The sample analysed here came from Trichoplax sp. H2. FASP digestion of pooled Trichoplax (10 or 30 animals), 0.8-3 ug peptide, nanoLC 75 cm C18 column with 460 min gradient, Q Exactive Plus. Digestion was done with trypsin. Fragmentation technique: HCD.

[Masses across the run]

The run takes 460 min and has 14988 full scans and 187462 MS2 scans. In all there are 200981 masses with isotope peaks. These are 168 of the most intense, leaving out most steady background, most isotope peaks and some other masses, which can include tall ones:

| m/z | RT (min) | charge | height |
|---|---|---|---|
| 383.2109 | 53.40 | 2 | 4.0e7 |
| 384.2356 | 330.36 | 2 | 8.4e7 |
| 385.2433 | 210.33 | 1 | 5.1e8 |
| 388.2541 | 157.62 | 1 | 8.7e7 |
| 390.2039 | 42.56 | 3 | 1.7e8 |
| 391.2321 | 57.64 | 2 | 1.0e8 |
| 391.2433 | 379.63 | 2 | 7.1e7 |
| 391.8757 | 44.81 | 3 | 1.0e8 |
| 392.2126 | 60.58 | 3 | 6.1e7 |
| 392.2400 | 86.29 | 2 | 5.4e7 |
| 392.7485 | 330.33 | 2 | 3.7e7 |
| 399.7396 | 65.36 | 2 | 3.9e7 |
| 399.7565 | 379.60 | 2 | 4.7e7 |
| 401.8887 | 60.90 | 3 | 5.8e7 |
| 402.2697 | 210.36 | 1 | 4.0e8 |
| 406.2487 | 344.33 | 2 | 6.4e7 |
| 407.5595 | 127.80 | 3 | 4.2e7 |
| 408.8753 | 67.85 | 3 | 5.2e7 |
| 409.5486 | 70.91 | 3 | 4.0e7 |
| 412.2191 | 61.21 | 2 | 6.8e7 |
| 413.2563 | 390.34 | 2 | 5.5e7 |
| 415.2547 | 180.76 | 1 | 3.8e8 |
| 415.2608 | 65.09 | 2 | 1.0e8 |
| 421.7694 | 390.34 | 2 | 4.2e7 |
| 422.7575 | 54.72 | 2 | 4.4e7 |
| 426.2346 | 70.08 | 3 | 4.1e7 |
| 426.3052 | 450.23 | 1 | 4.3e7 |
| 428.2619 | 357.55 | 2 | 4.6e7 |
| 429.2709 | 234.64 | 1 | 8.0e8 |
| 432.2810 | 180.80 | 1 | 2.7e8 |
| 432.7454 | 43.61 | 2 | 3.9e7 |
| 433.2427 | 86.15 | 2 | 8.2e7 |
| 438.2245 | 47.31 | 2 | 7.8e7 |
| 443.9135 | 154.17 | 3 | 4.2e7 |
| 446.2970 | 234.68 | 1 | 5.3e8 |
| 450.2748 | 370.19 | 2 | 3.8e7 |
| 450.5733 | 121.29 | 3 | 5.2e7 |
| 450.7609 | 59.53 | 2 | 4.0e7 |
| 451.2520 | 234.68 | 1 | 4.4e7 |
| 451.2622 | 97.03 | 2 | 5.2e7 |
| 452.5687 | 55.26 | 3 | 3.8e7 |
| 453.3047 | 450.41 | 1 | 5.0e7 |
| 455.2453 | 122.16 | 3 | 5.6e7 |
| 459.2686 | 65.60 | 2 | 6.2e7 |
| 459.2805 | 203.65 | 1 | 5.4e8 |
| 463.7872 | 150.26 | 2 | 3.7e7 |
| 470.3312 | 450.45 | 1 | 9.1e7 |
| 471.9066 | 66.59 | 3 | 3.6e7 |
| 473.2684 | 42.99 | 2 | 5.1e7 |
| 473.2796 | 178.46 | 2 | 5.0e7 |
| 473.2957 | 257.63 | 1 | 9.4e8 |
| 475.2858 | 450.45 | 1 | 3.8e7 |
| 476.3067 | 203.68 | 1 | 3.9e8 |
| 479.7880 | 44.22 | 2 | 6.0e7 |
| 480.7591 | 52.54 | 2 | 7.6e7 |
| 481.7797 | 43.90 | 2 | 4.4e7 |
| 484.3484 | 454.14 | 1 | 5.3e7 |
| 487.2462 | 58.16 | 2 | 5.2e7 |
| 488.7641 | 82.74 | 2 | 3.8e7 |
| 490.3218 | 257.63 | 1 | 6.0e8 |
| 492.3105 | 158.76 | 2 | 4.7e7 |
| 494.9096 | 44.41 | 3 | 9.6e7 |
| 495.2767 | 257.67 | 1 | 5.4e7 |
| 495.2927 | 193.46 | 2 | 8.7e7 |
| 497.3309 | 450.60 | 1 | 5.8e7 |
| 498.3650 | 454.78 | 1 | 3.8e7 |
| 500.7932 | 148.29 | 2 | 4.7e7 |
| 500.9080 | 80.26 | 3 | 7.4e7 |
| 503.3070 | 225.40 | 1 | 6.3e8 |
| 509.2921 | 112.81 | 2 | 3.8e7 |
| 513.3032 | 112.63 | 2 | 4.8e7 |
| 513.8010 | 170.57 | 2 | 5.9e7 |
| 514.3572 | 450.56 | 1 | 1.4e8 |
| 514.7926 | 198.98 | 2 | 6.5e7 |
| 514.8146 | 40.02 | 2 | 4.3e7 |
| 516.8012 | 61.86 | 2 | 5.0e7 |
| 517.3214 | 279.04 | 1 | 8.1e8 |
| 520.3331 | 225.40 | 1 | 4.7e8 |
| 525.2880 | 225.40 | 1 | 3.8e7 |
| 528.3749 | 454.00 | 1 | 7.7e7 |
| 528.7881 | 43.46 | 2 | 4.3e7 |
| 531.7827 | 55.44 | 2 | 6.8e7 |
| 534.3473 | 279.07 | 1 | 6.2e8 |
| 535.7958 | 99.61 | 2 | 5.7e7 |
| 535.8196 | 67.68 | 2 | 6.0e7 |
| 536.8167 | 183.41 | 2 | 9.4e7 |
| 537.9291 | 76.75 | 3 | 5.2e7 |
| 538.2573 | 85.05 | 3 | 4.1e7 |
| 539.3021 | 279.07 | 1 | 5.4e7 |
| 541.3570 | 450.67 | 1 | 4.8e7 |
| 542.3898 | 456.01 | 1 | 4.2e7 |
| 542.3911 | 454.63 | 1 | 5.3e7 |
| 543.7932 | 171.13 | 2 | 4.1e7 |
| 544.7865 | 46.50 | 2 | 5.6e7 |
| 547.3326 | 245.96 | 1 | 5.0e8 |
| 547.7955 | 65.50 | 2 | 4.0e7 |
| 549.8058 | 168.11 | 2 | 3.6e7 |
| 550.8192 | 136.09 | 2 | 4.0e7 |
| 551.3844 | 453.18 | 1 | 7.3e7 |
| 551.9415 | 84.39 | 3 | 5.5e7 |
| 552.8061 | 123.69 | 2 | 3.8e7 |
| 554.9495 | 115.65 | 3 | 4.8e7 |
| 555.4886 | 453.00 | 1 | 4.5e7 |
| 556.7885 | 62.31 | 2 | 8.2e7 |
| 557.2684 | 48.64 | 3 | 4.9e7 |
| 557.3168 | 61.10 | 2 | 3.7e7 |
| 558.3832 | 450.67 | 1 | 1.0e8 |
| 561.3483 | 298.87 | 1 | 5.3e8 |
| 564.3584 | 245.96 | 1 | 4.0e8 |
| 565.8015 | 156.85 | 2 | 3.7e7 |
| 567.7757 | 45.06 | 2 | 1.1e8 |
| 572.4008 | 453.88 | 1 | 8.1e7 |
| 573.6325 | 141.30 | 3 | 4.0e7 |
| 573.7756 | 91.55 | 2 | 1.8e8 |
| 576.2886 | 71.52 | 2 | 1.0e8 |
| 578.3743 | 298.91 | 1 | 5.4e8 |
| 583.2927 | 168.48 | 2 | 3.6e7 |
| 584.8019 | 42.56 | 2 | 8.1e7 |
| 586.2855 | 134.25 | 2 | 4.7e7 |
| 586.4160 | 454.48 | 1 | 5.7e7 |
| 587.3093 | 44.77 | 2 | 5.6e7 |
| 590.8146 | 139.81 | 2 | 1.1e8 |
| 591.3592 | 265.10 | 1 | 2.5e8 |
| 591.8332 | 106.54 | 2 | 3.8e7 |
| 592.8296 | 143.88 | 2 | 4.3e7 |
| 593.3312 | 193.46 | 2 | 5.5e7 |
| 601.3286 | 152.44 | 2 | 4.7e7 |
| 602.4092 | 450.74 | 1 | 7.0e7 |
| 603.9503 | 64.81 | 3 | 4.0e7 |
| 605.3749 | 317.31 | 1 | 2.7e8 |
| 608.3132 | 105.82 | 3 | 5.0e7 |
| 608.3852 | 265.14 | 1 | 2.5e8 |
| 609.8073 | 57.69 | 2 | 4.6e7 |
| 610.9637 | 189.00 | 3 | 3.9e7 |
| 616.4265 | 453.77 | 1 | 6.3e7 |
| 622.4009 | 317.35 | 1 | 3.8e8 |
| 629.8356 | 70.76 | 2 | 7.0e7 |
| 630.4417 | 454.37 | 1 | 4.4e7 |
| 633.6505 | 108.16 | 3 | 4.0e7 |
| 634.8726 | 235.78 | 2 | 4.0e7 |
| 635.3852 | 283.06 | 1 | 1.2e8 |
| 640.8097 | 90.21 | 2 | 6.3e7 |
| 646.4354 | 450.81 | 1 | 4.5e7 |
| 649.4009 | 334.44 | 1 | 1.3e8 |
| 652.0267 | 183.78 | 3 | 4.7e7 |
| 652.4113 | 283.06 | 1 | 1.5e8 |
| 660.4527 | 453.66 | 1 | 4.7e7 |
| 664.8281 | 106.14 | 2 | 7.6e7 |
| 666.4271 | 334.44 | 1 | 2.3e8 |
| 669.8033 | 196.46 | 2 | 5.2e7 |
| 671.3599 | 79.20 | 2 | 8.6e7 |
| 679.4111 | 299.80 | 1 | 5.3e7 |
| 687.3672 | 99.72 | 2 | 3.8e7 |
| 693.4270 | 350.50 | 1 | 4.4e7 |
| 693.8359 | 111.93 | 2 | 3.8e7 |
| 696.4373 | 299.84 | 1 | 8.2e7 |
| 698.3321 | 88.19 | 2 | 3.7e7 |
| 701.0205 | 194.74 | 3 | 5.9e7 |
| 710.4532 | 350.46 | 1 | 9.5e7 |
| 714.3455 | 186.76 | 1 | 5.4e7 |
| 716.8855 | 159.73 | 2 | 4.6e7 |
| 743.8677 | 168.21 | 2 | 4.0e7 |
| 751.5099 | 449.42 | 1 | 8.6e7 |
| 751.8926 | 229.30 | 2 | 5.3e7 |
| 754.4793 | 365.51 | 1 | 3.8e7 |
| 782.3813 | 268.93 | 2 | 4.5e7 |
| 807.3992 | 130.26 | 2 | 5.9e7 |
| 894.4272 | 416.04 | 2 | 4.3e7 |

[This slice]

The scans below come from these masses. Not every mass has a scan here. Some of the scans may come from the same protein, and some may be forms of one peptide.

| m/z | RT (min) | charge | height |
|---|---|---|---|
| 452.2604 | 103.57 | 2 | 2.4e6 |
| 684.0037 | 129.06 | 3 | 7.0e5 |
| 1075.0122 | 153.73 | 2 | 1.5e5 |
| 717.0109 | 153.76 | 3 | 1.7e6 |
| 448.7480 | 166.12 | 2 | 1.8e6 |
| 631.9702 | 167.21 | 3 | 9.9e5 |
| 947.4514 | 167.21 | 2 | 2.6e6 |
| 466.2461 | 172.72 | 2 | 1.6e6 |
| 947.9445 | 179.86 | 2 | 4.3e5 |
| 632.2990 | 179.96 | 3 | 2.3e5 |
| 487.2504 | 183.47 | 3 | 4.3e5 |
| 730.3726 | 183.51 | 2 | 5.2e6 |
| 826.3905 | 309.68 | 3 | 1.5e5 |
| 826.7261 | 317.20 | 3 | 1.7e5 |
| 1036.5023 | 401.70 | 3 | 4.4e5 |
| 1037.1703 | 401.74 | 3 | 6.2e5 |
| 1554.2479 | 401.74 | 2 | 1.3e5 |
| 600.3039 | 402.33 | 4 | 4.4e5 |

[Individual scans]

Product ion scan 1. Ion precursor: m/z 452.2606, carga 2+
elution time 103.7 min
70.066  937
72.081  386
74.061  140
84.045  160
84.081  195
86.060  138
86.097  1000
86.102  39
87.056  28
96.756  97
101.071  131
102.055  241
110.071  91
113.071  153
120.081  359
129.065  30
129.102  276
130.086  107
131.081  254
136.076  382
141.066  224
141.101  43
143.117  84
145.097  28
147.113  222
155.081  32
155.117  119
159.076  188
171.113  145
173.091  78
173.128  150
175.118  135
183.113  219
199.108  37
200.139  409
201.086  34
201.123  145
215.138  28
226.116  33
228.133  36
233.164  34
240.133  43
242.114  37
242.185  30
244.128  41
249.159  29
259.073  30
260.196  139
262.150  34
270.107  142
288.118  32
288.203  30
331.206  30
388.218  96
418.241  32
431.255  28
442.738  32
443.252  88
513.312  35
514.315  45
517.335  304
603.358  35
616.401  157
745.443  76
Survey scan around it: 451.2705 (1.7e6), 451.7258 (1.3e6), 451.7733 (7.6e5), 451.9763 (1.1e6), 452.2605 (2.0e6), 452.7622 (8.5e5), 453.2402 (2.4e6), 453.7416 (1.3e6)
Fragment annotation: 72.08: imm(V), 74.06: imm(T), 84.05: imm(E-H2O), 84.08: imm(K-NH3), 86.10: imm(L/I), 102.06: imm(E), 129.10: y1-H2O, 130.09: y1-NH3, 131.08: a2, 141.07: b2-H2O, 147.11: y1, 159.08: b2, 226.12: int VGS-H2O, 242.19: y2-H2O, 244.13: int VGS, 260.20: y2, 270.11: b3-H2O, 288.12: b3, 443.25: parent-H2O++, 517.34: y5, 616.40: y6, 745.44: y7
Best candidate: GTEVGSILK
Match confidence: 99%
Source protein: Alkaline phosphatase (TRIADDRAFT_22012, B3RR73, Trichoplax adhaerens)

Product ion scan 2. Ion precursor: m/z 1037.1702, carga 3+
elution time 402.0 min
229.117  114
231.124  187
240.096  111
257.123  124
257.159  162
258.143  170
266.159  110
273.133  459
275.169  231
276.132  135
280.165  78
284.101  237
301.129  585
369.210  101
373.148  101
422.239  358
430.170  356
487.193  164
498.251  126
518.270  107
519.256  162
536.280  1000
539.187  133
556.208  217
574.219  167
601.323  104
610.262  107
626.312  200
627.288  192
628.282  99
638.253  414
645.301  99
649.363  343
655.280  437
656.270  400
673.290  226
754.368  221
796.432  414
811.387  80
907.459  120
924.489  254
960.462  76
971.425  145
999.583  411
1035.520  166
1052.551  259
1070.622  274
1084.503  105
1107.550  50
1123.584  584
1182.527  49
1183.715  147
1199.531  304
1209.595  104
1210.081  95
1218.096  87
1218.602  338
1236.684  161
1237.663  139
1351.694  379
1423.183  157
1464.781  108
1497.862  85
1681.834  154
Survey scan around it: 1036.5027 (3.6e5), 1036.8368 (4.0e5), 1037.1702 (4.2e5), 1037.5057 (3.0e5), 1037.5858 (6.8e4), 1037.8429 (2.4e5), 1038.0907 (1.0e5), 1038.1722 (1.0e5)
Fragment annotation: 229.12: int ID, 257.12: int QQ, 257.16: y2-H2O, 258.14: y2-NH3, 273.13: a2, 275.17: y2, 276.13: int QF, 284.10: b2-NH3, 301.13: b2, 369.21: int PSLA, 373.15: int WEG, 422.24: y3, 430.17: b3, 487.19: b4, 498.25: int PSLAE, 518.27: y8-NH3++, 519.26: y4-NH3, 536.28: y4, 556.21: b5-H2O, 574.22: b5, 626.31: int PSLAEQ, 649.36: y5, 655.28: b6-H2O, 656.27: b6-NH3, 673.29: b6, 796.43: y6, 907.46: y7-NH3, 924.49: y7, 960.46: y16-H2O++, 1035.52: y8-NH3, 1052.55: y8, 1123.58: y9, 1209.60: y21-NH3++, 1218.10: y21++, 1218.60: y21++ isotope, 1351.69: y11, 1464.78: y12, 1681.83: y14
Best candidate: NWEGSVPSLAEQQGC(cam)IDIAQQFINFQK via the M+2 peak
Match confidence: 98%
Source protein: Alkaline phosphatase (TRIADDRAFT_22012, B3RR73, Trichoplax adhaerens)

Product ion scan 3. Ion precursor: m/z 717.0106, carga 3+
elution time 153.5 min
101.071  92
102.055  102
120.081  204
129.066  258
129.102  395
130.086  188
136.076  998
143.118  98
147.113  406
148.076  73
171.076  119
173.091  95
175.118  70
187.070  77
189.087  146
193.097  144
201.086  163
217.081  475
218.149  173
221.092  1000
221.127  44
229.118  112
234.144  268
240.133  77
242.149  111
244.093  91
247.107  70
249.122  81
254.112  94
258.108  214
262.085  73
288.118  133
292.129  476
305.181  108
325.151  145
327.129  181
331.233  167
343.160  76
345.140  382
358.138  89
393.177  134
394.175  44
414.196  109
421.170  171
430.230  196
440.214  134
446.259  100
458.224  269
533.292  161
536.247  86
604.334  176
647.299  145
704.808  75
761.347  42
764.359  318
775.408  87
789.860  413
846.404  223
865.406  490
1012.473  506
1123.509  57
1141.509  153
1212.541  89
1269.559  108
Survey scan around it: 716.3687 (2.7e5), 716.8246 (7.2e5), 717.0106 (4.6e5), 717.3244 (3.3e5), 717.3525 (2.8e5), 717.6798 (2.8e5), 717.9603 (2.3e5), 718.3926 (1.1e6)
Fragment annotation: 102.06: imm(E), 129.10: y1-H2O, 130.09: y1-NH3, 147.11: y1, 189.09: a2, 217.08: b2, 234.14: y2, 242.15: int AGI, 244.09: int DAG, 288.12: b3, 305.18: y3, 327.13: b4-H2O, 345.14: b4, 430.23: a5, 440.21: b5-H2O, 458.22: b5, 536.25: y5, 647.30: y12++, 704.81: y13++, 761.35: y14++, 789.86: y15++, 846.40: y16++
Best candidate: TDAGIIGLDENSVRGDC(cam)AASK
Match confidence: 99%
Source protein: Alkaline phosphatase (TRIADDRAFT_22012, B3RR73, Trichoplax adhaerens)
Apparently also in the isolation window: YGAEFTC(cam)ASDLAK, 2+, precursor 716.82. Ions: 218.15: y2, 221.09: b2, 292.13: b3, 331.23: y3, 421.17: b4, 446.26: y4, 533.29: y5, 764.36: y7, 865.41: y8, 1012.47: y9, 1141.51: y10

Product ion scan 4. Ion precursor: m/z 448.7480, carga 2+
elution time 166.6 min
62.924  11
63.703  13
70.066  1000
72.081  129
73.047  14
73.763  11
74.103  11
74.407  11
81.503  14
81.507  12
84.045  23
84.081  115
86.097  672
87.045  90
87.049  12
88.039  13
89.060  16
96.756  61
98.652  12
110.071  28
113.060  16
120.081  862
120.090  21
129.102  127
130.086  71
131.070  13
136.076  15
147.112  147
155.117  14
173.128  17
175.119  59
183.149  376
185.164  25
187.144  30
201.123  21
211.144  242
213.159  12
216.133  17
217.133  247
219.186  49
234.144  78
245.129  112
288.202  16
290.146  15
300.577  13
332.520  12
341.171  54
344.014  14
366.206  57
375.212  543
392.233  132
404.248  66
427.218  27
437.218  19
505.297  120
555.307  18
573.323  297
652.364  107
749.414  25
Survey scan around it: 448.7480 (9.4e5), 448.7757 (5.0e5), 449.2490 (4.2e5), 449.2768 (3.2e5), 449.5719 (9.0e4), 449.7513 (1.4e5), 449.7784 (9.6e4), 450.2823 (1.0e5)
Fragment annotation: 70.07: imm(P), 84.08: imm(K-NH3), 86.10: imm(L/I), 120.08: imm(F), 129.10: y1-H2O, 130.09: y1-NH3, 147.11: y1, 173.13: int LS-CO, 201.12: int LS, 216.13: y2-H2O, 217.13: a2, 234.14: y2, 245.13: b2, 366.21: y7-H2O++, 375.21: y7++, 404.25: y4, 505.30: y5, 652.36: y6, 749.41: y7
Best candidate: FPFTGLSK
Match confidence: 99%
Source protein: Alkaline phosphatase (TRIADDRAFT_22012, B3RR73, Trichoplax adhaerens)

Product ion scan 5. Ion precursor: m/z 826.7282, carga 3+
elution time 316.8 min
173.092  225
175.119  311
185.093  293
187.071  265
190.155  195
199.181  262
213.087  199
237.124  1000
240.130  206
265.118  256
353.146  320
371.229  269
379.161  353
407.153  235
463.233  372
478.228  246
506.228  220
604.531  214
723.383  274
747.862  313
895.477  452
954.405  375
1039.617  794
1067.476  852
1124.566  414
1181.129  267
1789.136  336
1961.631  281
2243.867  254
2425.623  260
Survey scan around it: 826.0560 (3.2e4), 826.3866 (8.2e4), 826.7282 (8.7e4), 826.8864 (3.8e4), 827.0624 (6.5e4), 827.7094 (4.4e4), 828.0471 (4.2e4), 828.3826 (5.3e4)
Fragment annotation: 237.12: a2, 265.12: b2, 379.16: b3, 407.15: int DYQ, 463.23: y4, 478.23: b4, 723.38: y6, 747.86: y15++, 895.48: y8, 1124.57: y11
Best candidate: TYNVDYQVPDSAGTATAFLC(cam)GVK via the M+1 peak
Match confidence: 90%
Source protein: Alkaline phosphatase (TRIADDRAFT_22012, B3RR73, Trichoplax adhaerens)

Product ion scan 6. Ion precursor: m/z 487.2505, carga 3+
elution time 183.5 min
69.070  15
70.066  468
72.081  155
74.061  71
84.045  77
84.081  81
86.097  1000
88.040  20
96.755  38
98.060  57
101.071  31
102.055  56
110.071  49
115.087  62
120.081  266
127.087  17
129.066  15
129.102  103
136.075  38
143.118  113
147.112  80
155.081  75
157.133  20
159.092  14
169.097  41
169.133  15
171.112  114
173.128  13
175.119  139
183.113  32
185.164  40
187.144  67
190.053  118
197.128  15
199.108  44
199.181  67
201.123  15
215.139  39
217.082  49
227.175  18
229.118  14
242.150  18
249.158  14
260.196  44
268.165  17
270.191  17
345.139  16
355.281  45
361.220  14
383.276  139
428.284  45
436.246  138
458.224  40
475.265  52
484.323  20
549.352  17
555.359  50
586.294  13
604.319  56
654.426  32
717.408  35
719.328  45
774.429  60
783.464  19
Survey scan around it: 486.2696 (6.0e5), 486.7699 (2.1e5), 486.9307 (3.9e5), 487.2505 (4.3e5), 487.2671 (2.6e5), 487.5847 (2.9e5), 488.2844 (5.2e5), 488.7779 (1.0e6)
Compared with scan 3, this peptide measures about 689.28 Da lighter. Shared peaks include that scan's b2, b4 and b5.
Fragment annotation: 72.08: imm(V), 74.06: a1, 84.05: imm(E-H2O), 86.10: imm(L/I), 88.04: imm(D), 102.06: imm(E), 175.12: y1, 217.08: b2, 242.15: int AGI, 345.14: b4, 361.22: y3, 458.22: b5, 475.27: y4, 586.29: y5-H2O, 719.33: y6
Best candidate: TDAGIIGLDENSVR
Match confidence: 99%
Source protein: Alkaline phosphatase (TRIADDRAFT_22012, B3RR73, Trichoplax adhaerens)

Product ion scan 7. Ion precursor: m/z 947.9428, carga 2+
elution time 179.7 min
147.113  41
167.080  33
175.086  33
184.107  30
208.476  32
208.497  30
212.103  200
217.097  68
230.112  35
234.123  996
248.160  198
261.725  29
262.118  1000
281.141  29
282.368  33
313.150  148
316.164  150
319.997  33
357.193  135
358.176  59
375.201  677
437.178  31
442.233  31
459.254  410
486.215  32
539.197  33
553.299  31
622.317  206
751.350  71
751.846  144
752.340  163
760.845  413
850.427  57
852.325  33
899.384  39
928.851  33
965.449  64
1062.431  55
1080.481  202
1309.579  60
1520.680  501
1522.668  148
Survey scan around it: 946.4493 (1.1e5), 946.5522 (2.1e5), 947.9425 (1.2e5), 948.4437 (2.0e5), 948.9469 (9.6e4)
Fragment annotation: 147.11: y1, 184.11: int PN-CO, 212.10: int PN, 230.11: int TQ, 234.12: a2, 248.16: y2, 262.12: b2, 313.15: int PNT, 357.19: b3-H2O, 358.18: b3-NH3, 375.20: b3, 459.25: y4, 622.32: y5, 751.85: y13-H2O++, 760.85: y13++, 850.43: y7, 965.45: y8, 1080.48: y9, 1309.58: y11, 1520.68: y13
Best candidate: NFIPNTQN(deam)DVEYPNTK
Match confidence: 99%
Source protein: Alkaline phosphatase (TRIADDRAFT_22012, B3RR73, Trichoplax adhaerens)

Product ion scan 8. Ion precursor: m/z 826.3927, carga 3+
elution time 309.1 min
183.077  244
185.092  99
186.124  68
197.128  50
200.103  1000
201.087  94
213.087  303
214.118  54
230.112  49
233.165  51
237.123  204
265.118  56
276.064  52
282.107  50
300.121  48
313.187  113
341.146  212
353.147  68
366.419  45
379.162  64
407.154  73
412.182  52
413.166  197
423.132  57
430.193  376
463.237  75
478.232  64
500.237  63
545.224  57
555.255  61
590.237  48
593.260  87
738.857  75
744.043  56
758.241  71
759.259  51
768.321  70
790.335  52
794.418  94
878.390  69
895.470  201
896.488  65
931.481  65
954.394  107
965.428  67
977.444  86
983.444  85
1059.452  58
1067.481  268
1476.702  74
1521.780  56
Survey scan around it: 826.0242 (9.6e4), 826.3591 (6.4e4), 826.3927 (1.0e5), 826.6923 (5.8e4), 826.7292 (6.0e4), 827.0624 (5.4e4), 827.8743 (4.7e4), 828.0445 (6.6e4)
Fragment annotation: 237.12: a2, 265.12: b2, 379.16: b3, 463.24: y4, 478.23: b4, 593.26: b5, 738.86: y15-H2O++, 794.42: y7, 895.47: y8, 965.43: b8-H2O, 983.44: b8, 1476.70: y15-H2O
Best candidate: TYNVDYQVPDSAGTATAFLC(cam)GVK
Match confidence: 90%
Source protein: Alkaline phosphatase (TRIADDRAFT_22012, B3RR73, Trichoplax adhaerens)

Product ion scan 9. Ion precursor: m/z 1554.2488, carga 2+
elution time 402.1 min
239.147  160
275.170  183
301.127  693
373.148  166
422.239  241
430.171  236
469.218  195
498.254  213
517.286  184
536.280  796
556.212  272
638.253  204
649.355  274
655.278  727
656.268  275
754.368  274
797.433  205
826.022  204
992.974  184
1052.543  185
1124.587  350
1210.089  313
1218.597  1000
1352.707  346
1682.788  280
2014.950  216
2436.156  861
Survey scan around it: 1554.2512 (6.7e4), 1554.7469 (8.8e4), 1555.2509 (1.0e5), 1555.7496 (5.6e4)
Fragment annotation: 275.17: y2, 301.13: b2, 373.15: int WEG, 422.24: y3, 430.17: b3, 498.25: int PSLAE, 536.28: y4, 556.21: b5-H2O, 649.36: y5, 655.28: b6-H2O, 656.27: b6-NH3, 1052.54: y8
Best candidate: NWEGSVPSLAEQQGC(cam)IDIAQQFINFQK
Match confidence: 90%
Source protein: Alkaline phosphatase (TRIADDRAFT_22012, B3RR73, Trichoplax adhaerens)

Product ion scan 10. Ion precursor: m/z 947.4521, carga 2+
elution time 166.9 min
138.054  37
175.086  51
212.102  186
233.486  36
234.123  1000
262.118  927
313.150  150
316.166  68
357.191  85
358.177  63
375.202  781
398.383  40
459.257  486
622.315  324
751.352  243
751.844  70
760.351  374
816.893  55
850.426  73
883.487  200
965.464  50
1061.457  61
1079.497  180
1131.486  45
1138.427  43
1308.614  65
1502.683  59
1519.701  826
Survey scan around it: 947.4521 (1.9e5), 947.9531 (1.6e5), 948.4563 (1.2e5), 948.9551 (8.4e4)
Relative to scan 7, the neutral mass is about 0.98 Da lighter. Recurring here: scan 7's b2, b3, y4, y5, y7 and y8. Moved by the same mass, divided by the ion's charge: that scan's y9 to 1079.50, y11 to 1308.61, y13 to 1519.70, y13++ to 760.35.
Fragment annotation: 212.10: int PN, 234.12: a2, 262.12: b2, 313.15: int PNT, 357.19: b3-H2O, 358.18: b3-NH3, 375.20: b3, 459.26: y4, 622.32: y5, 751.35: y6, 751.84: y13-NH3++, 760.35: y13++, 816.89: y14++, 850.43: y7, 965.46: y8, 1079.50: y9, 1308.61: y11, 1502.68: y13-NH3, 1519.70: y13
Best candidate: NFIPNTQNDVEYPNTK
Match confidence: 99%
Source protein: Alkaline phosphatase (TRIADDRAFT_22012, B3RR73, Trichoplax adhaerens)

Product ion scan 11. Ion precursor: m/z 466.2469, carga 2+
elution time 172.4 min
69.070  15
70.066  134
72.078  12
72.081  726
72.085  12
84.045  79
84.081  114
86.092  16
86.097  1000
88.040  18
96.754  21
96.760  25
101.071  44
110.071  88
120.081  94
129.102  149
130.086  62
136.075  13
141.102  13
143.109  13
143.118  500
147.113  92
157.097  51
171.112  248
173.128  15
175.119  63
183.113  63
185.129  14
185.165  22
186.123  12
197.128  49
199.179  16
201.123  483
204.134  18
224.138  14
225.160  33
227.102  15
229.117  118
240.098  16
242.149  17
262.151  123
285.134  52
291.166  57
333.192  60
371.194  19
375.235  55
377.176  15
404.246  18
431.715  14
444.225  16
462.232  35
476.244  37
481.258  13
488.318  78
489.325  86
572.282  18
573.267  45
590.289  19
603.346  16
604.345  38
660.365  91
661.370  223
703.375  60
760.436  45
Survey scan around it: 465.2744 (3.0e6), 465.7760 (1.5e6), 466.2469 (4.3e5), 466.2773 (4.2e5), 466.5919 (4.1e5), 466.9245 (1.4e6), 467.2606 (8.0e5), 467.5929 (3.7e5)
Fragment annotation: 84.05: imm(E-H2O), 84.08: imm(K-NH3), 86.10: imm(L/I), 88.04: a1, 101.07: imm(Q), 129.10: y1-H2O, 130.09: y1-NH3, 147.11: y1, 201.12: a2, 229.12: b2, 333.19: y2, 371.19: int IQE, 444.23: y3-H2O, 462.23: y3, 572.28: y4-H2O, 573.27: y4-NH3, 590.29: y4, 703.38: y5
Best candidate: DLIQEWK
Match confidence: 85%
Competing matches: other, 15%
Source protein: Alkaline phosphatase (TRIADDRAFT_22012, B3RR73, Trichoplax adhaerens)
Apparently also in the isolation window: GLVGDIISR, 2+, precursor 465.27. Ions: 171.11: b2, 175.12: y1, 262.15: y2, 375.24: y3, 488.32: y4, 603.35: y5, 660.37: y6

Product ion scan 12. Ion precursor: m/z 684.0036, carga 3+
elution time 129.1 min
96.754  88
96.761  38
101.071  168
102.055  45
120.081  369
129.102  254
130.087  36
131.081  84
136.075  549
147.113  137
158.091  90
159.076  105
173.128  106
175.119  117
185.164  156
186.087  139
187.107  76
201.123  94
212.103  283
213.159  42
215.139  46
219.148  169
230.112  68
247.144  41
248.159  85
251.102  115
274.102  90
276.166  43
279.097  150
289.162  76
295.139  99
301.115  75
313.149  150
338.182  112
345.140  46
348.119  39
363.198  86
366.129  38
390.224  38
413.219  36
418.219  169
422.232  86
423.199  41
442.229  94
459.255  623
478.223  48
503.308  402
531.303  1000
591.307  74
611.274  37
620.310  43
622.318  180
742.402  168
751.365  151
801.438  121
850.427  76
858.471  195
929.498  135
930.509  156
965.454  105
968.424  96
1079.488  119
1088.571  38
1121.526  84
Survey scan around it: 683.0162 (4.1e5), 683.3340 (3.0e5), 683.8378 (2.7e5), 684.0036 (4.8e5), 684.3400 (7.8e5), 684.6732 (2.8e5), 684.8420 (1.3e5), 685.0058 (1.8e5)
Compared with scan 10, the neutral mass is about 156.10 Da heavier. Recurring here: scan 10's y4, y5, y6, y7, y8 and y9. Moved by the same mass: that scan's b2 to 418.22 (b3 here), b3 to 531.30 (b4 here).
Fragment annotation: 101.07: imm(Q), 102.06: imm(E), 120.08: imm(F), 129.10: y1-H2O, 130.09: y1-NH3, 136.08: imm(Y), 147.11: y1, 212.10: int PN, 230.11: int TQ, 248.16: y2, 295.14: int PNT-H2O, 313.15: int PNT, 390.22: a3, 413.22: b7-H2O++, 418.22: b3, 422.23: b7++, 442.23: y4-NH3, 459.26: y4, 503.31: a4, 531.30: b4, 622.32: y5, 742.40: b6, 751.37: y6, 850.43: y7, 965.45: y8, 1079.49: y9
Best candidate: RNFIPNTQNDVEYPNTK
Match confidence: 99%
Source protein: Alkaline phosphatase (TRIADDRAFT_22012, B3RR73, Trichoplax adhaerens)
Apparently also in the isolation window: YDSAAGPIIDSTR, 2+, precursor 683.33. Ions: 175.12: y1, 276.17: y2, 279.10: b2, 363.20: y3, 366.13: b3, 478.22: y4, 591.31: y5, 858.47: y8, 929.50: y9

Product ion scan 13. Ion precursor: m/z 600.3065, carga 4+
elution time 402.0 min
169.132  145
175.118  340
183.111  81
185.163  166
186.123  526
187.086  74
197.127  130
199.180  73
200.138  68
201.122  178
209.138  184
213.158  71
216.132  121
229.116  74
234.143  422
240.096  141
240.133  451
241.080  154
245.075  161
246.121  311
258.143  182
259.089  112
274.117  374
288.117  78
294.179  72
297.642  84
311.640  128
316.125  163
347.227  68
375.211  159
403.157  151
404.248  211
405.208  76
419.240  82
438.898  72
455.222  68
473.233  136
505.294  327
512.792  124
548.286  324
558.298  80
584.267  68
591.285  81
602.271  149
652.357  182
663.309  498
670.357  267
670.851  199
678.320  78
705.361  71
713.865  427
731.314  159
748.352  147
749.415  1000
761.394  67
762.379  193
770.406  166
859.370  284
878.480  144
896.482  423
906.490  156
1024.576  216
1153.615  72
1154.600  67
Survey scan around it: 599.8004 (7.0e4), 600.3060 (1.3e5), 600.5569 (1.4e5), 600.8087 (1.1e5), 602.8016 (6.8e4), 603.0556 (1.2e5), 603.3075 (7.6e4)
Relative to scan 4, the neutral mass is about 1501.72 Da heavier. Recurring here: scan 4's y2, y4, y5, y6, y7 and y7++.
Fragment annotation: 183.11: int LS-H2O, 186.12: b2, 201.12: int LS, 216.13: y2-H2O, 234.14: y2, 240.13: int EK-H2O, 241.08: int EE-H2O, 246.12: int SW-CO, 258.14: int EK, 259.09: int EE, 274.12: int SW, 288.12: int TGE, 316.13: int WE, 347.23: y3, 375.21: y7++, 403.16: int SWE, 404.25: y4, 405.21: int EKF, 455.22: b5-H2O, 473.23: b5, 505.29: y5, 512.79: y9++, 584.27: b6-H2O, 591.29: int WEKF, 602.27: b6, 652.36: y6, 670.36: y11++, 705.36: y12-NH3++, 713.87: y12++, 731.31: b7, 749.42: y7, 770.41: y13++, 859.37: b8, 878.48: y8-H2O, 896.48: y8, 1024.58: y9, 1153.62: y10
Best candidate: GKTGEEEQLSWEKFPFTGLSK
Match confidence: 99%
Source protein: Alkaline phosphatase (TRIADDRAFT_22012, B3RR73, Trichoplax adhaerens)

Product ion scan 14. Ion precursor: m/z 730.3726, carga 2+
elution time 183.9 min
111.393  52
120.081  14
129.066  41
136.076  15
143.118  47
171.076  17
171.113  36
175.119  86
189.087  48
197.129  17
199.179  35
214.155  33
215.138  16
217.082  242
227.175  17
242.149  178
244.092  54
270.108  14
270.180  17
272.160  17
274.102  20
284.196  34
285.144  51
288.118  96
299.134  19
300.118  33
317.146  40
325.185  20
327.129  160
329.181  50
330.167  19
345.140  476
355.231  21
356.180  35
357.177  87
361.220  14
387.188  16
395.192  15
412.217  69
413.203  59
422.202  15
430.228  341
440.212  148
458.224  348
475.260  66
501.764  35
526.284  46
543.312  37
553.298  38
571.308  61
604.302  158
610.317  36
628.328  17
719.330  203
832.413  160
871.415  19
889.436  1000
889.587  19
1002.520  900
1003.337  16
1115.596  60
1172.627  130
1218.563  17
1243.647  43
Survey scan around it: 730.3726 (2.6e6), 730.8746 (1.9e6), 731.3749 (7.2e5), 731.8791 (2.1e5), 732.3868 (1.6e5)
Same neutral mass as scan 6, in a different charge state and at about the same time. Recurring here: scan 6's b2, b4, b5, y1, y3, y4 and y6.
Fragment annotation: 129.07: int AG, 143.12: int GI-CO, 171.11: int GI, 175.12: y1, 189.09: a2, 199.18: int II-CO, 217.08: b2, 227.18: int II, 242.15: int AGI, 244.09: int EN, 270.11: b3-H2O, 284.20: int GII, 288.12: b3, 317.15: a4, 327.13: b4-H2O, 345.14: b4, 355.23: int AGII, 357.18: int DAGI, 361.22: y3, 430.23: a5, 440.21: b5-H2O, 458.22: b5, 475.26: y4, 501.76: y9++, 543.31: a6, 553.30: b6-H2O, 571.31: b6, 604.30: y5, 610.32: b7-H2O, 628.33: b7, 719.33: y6, 832.41: y7, 889.44: y8, 1002.52: y9, 1115.60: y10, 1172.63: y11
Best candidate: TDAGIIGLDENSVR
Match confidence: 99%
Source protein: Alkaline phosphatase (TRIADDRAFT_22012, B3RR73, Trichoplax adhaerens)

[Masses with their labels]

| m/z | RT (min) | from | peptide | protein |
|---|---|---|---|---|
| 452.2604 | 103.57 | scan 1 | GTEVGSILK | Alkaline phosphatase (B3RR73) |
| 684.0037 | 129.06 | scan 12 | RNFIPNTQNDVEYPNTK | Alkaline phosphatase (B3RR73) |
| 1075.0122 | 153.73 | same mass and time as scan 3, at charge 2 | TDAGIIGLDENSVRGDC(cam)AASK | Alkaline phosphatase (B3RR73) |
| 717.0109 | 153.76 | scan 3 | TDAGIIGLDENSVRGDC(cam)AASK | Alkaline phosphatase (B3RR73) |
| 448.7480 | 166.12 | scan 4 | FPFTGLSK | Alkaline phosphatase (B3RR73) |
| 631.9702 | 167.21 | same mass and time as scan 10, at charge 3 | NFIPNTQNDVEYPNTK | Alkaline phosphatase (B3RR73) |
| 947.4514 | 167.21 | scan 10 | NFIPNTQNDVEYPNTK | Alkaline phosphatase (B3RR73) |
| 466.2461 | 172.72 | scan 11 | DLIQEWK | Alkaline phosphatase (B3RR73) |
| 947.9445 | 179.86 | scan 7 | NFIPNTQN(deam)DVEYPNTK | Alkaline phosphatase (B3RR73) |
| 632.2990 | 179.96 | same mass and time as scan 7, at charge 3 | NFIPNTQN(deam)DVEYPNTK | Alkaline phosphatase (B3RR73) |
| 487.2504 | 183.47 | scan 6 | TDAGIIGLDENSVR | Alkaline phosphatase (B3RR73) |
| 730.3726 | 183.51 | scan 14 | TDAGIIGLDENSVR | Alkaline phosphatase (B3RR73) |
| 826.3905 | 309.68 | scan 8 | TYNVDYQVPDSAGTATAFLC(cam)GVK | Alkaline phosphatase (B3RR73) |
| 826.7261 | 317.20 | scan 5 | TYNVDYQVPDSAGTATAFLC(cam)GVK via the M+1 peak | Alkaline phosphatase (B3RR73) |
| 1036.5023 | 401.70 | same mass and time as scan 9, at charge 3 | NWEGSVPSLAEQQGC(cam)IDIAQQFINFQK | Alkaline phosphatase (B3RR73) |
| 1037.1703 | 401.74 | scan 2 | NWEGSVPSLAEQQGC(cam)IDIAQQFINFQK via the M+2 peak | Alkaline phosphatase (B3RR73) |
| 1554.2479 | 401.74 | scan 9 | NWEGSVPSLAEQQGC(cam)IDIAQQFINFQK | Alkaline phosphatase (B3RR73) |
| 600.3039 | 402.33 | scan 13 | GKTGEEEQLSWEKFPFTGLSK | Alkaline phosphatase (B3RR73) |

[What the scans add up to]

- Scans 1, 2, 3, 4, 5, 6, 7, 8, 9, 10, 11, 12, 13 and 14: 10 peptides of Alkaline phosphatase (TRIADDRAFT_22012, B3RR73, Trichoplax adhaerens). These scans cover residues 42-115, 148-174, 188-204 and 212-218 of its 486 residues.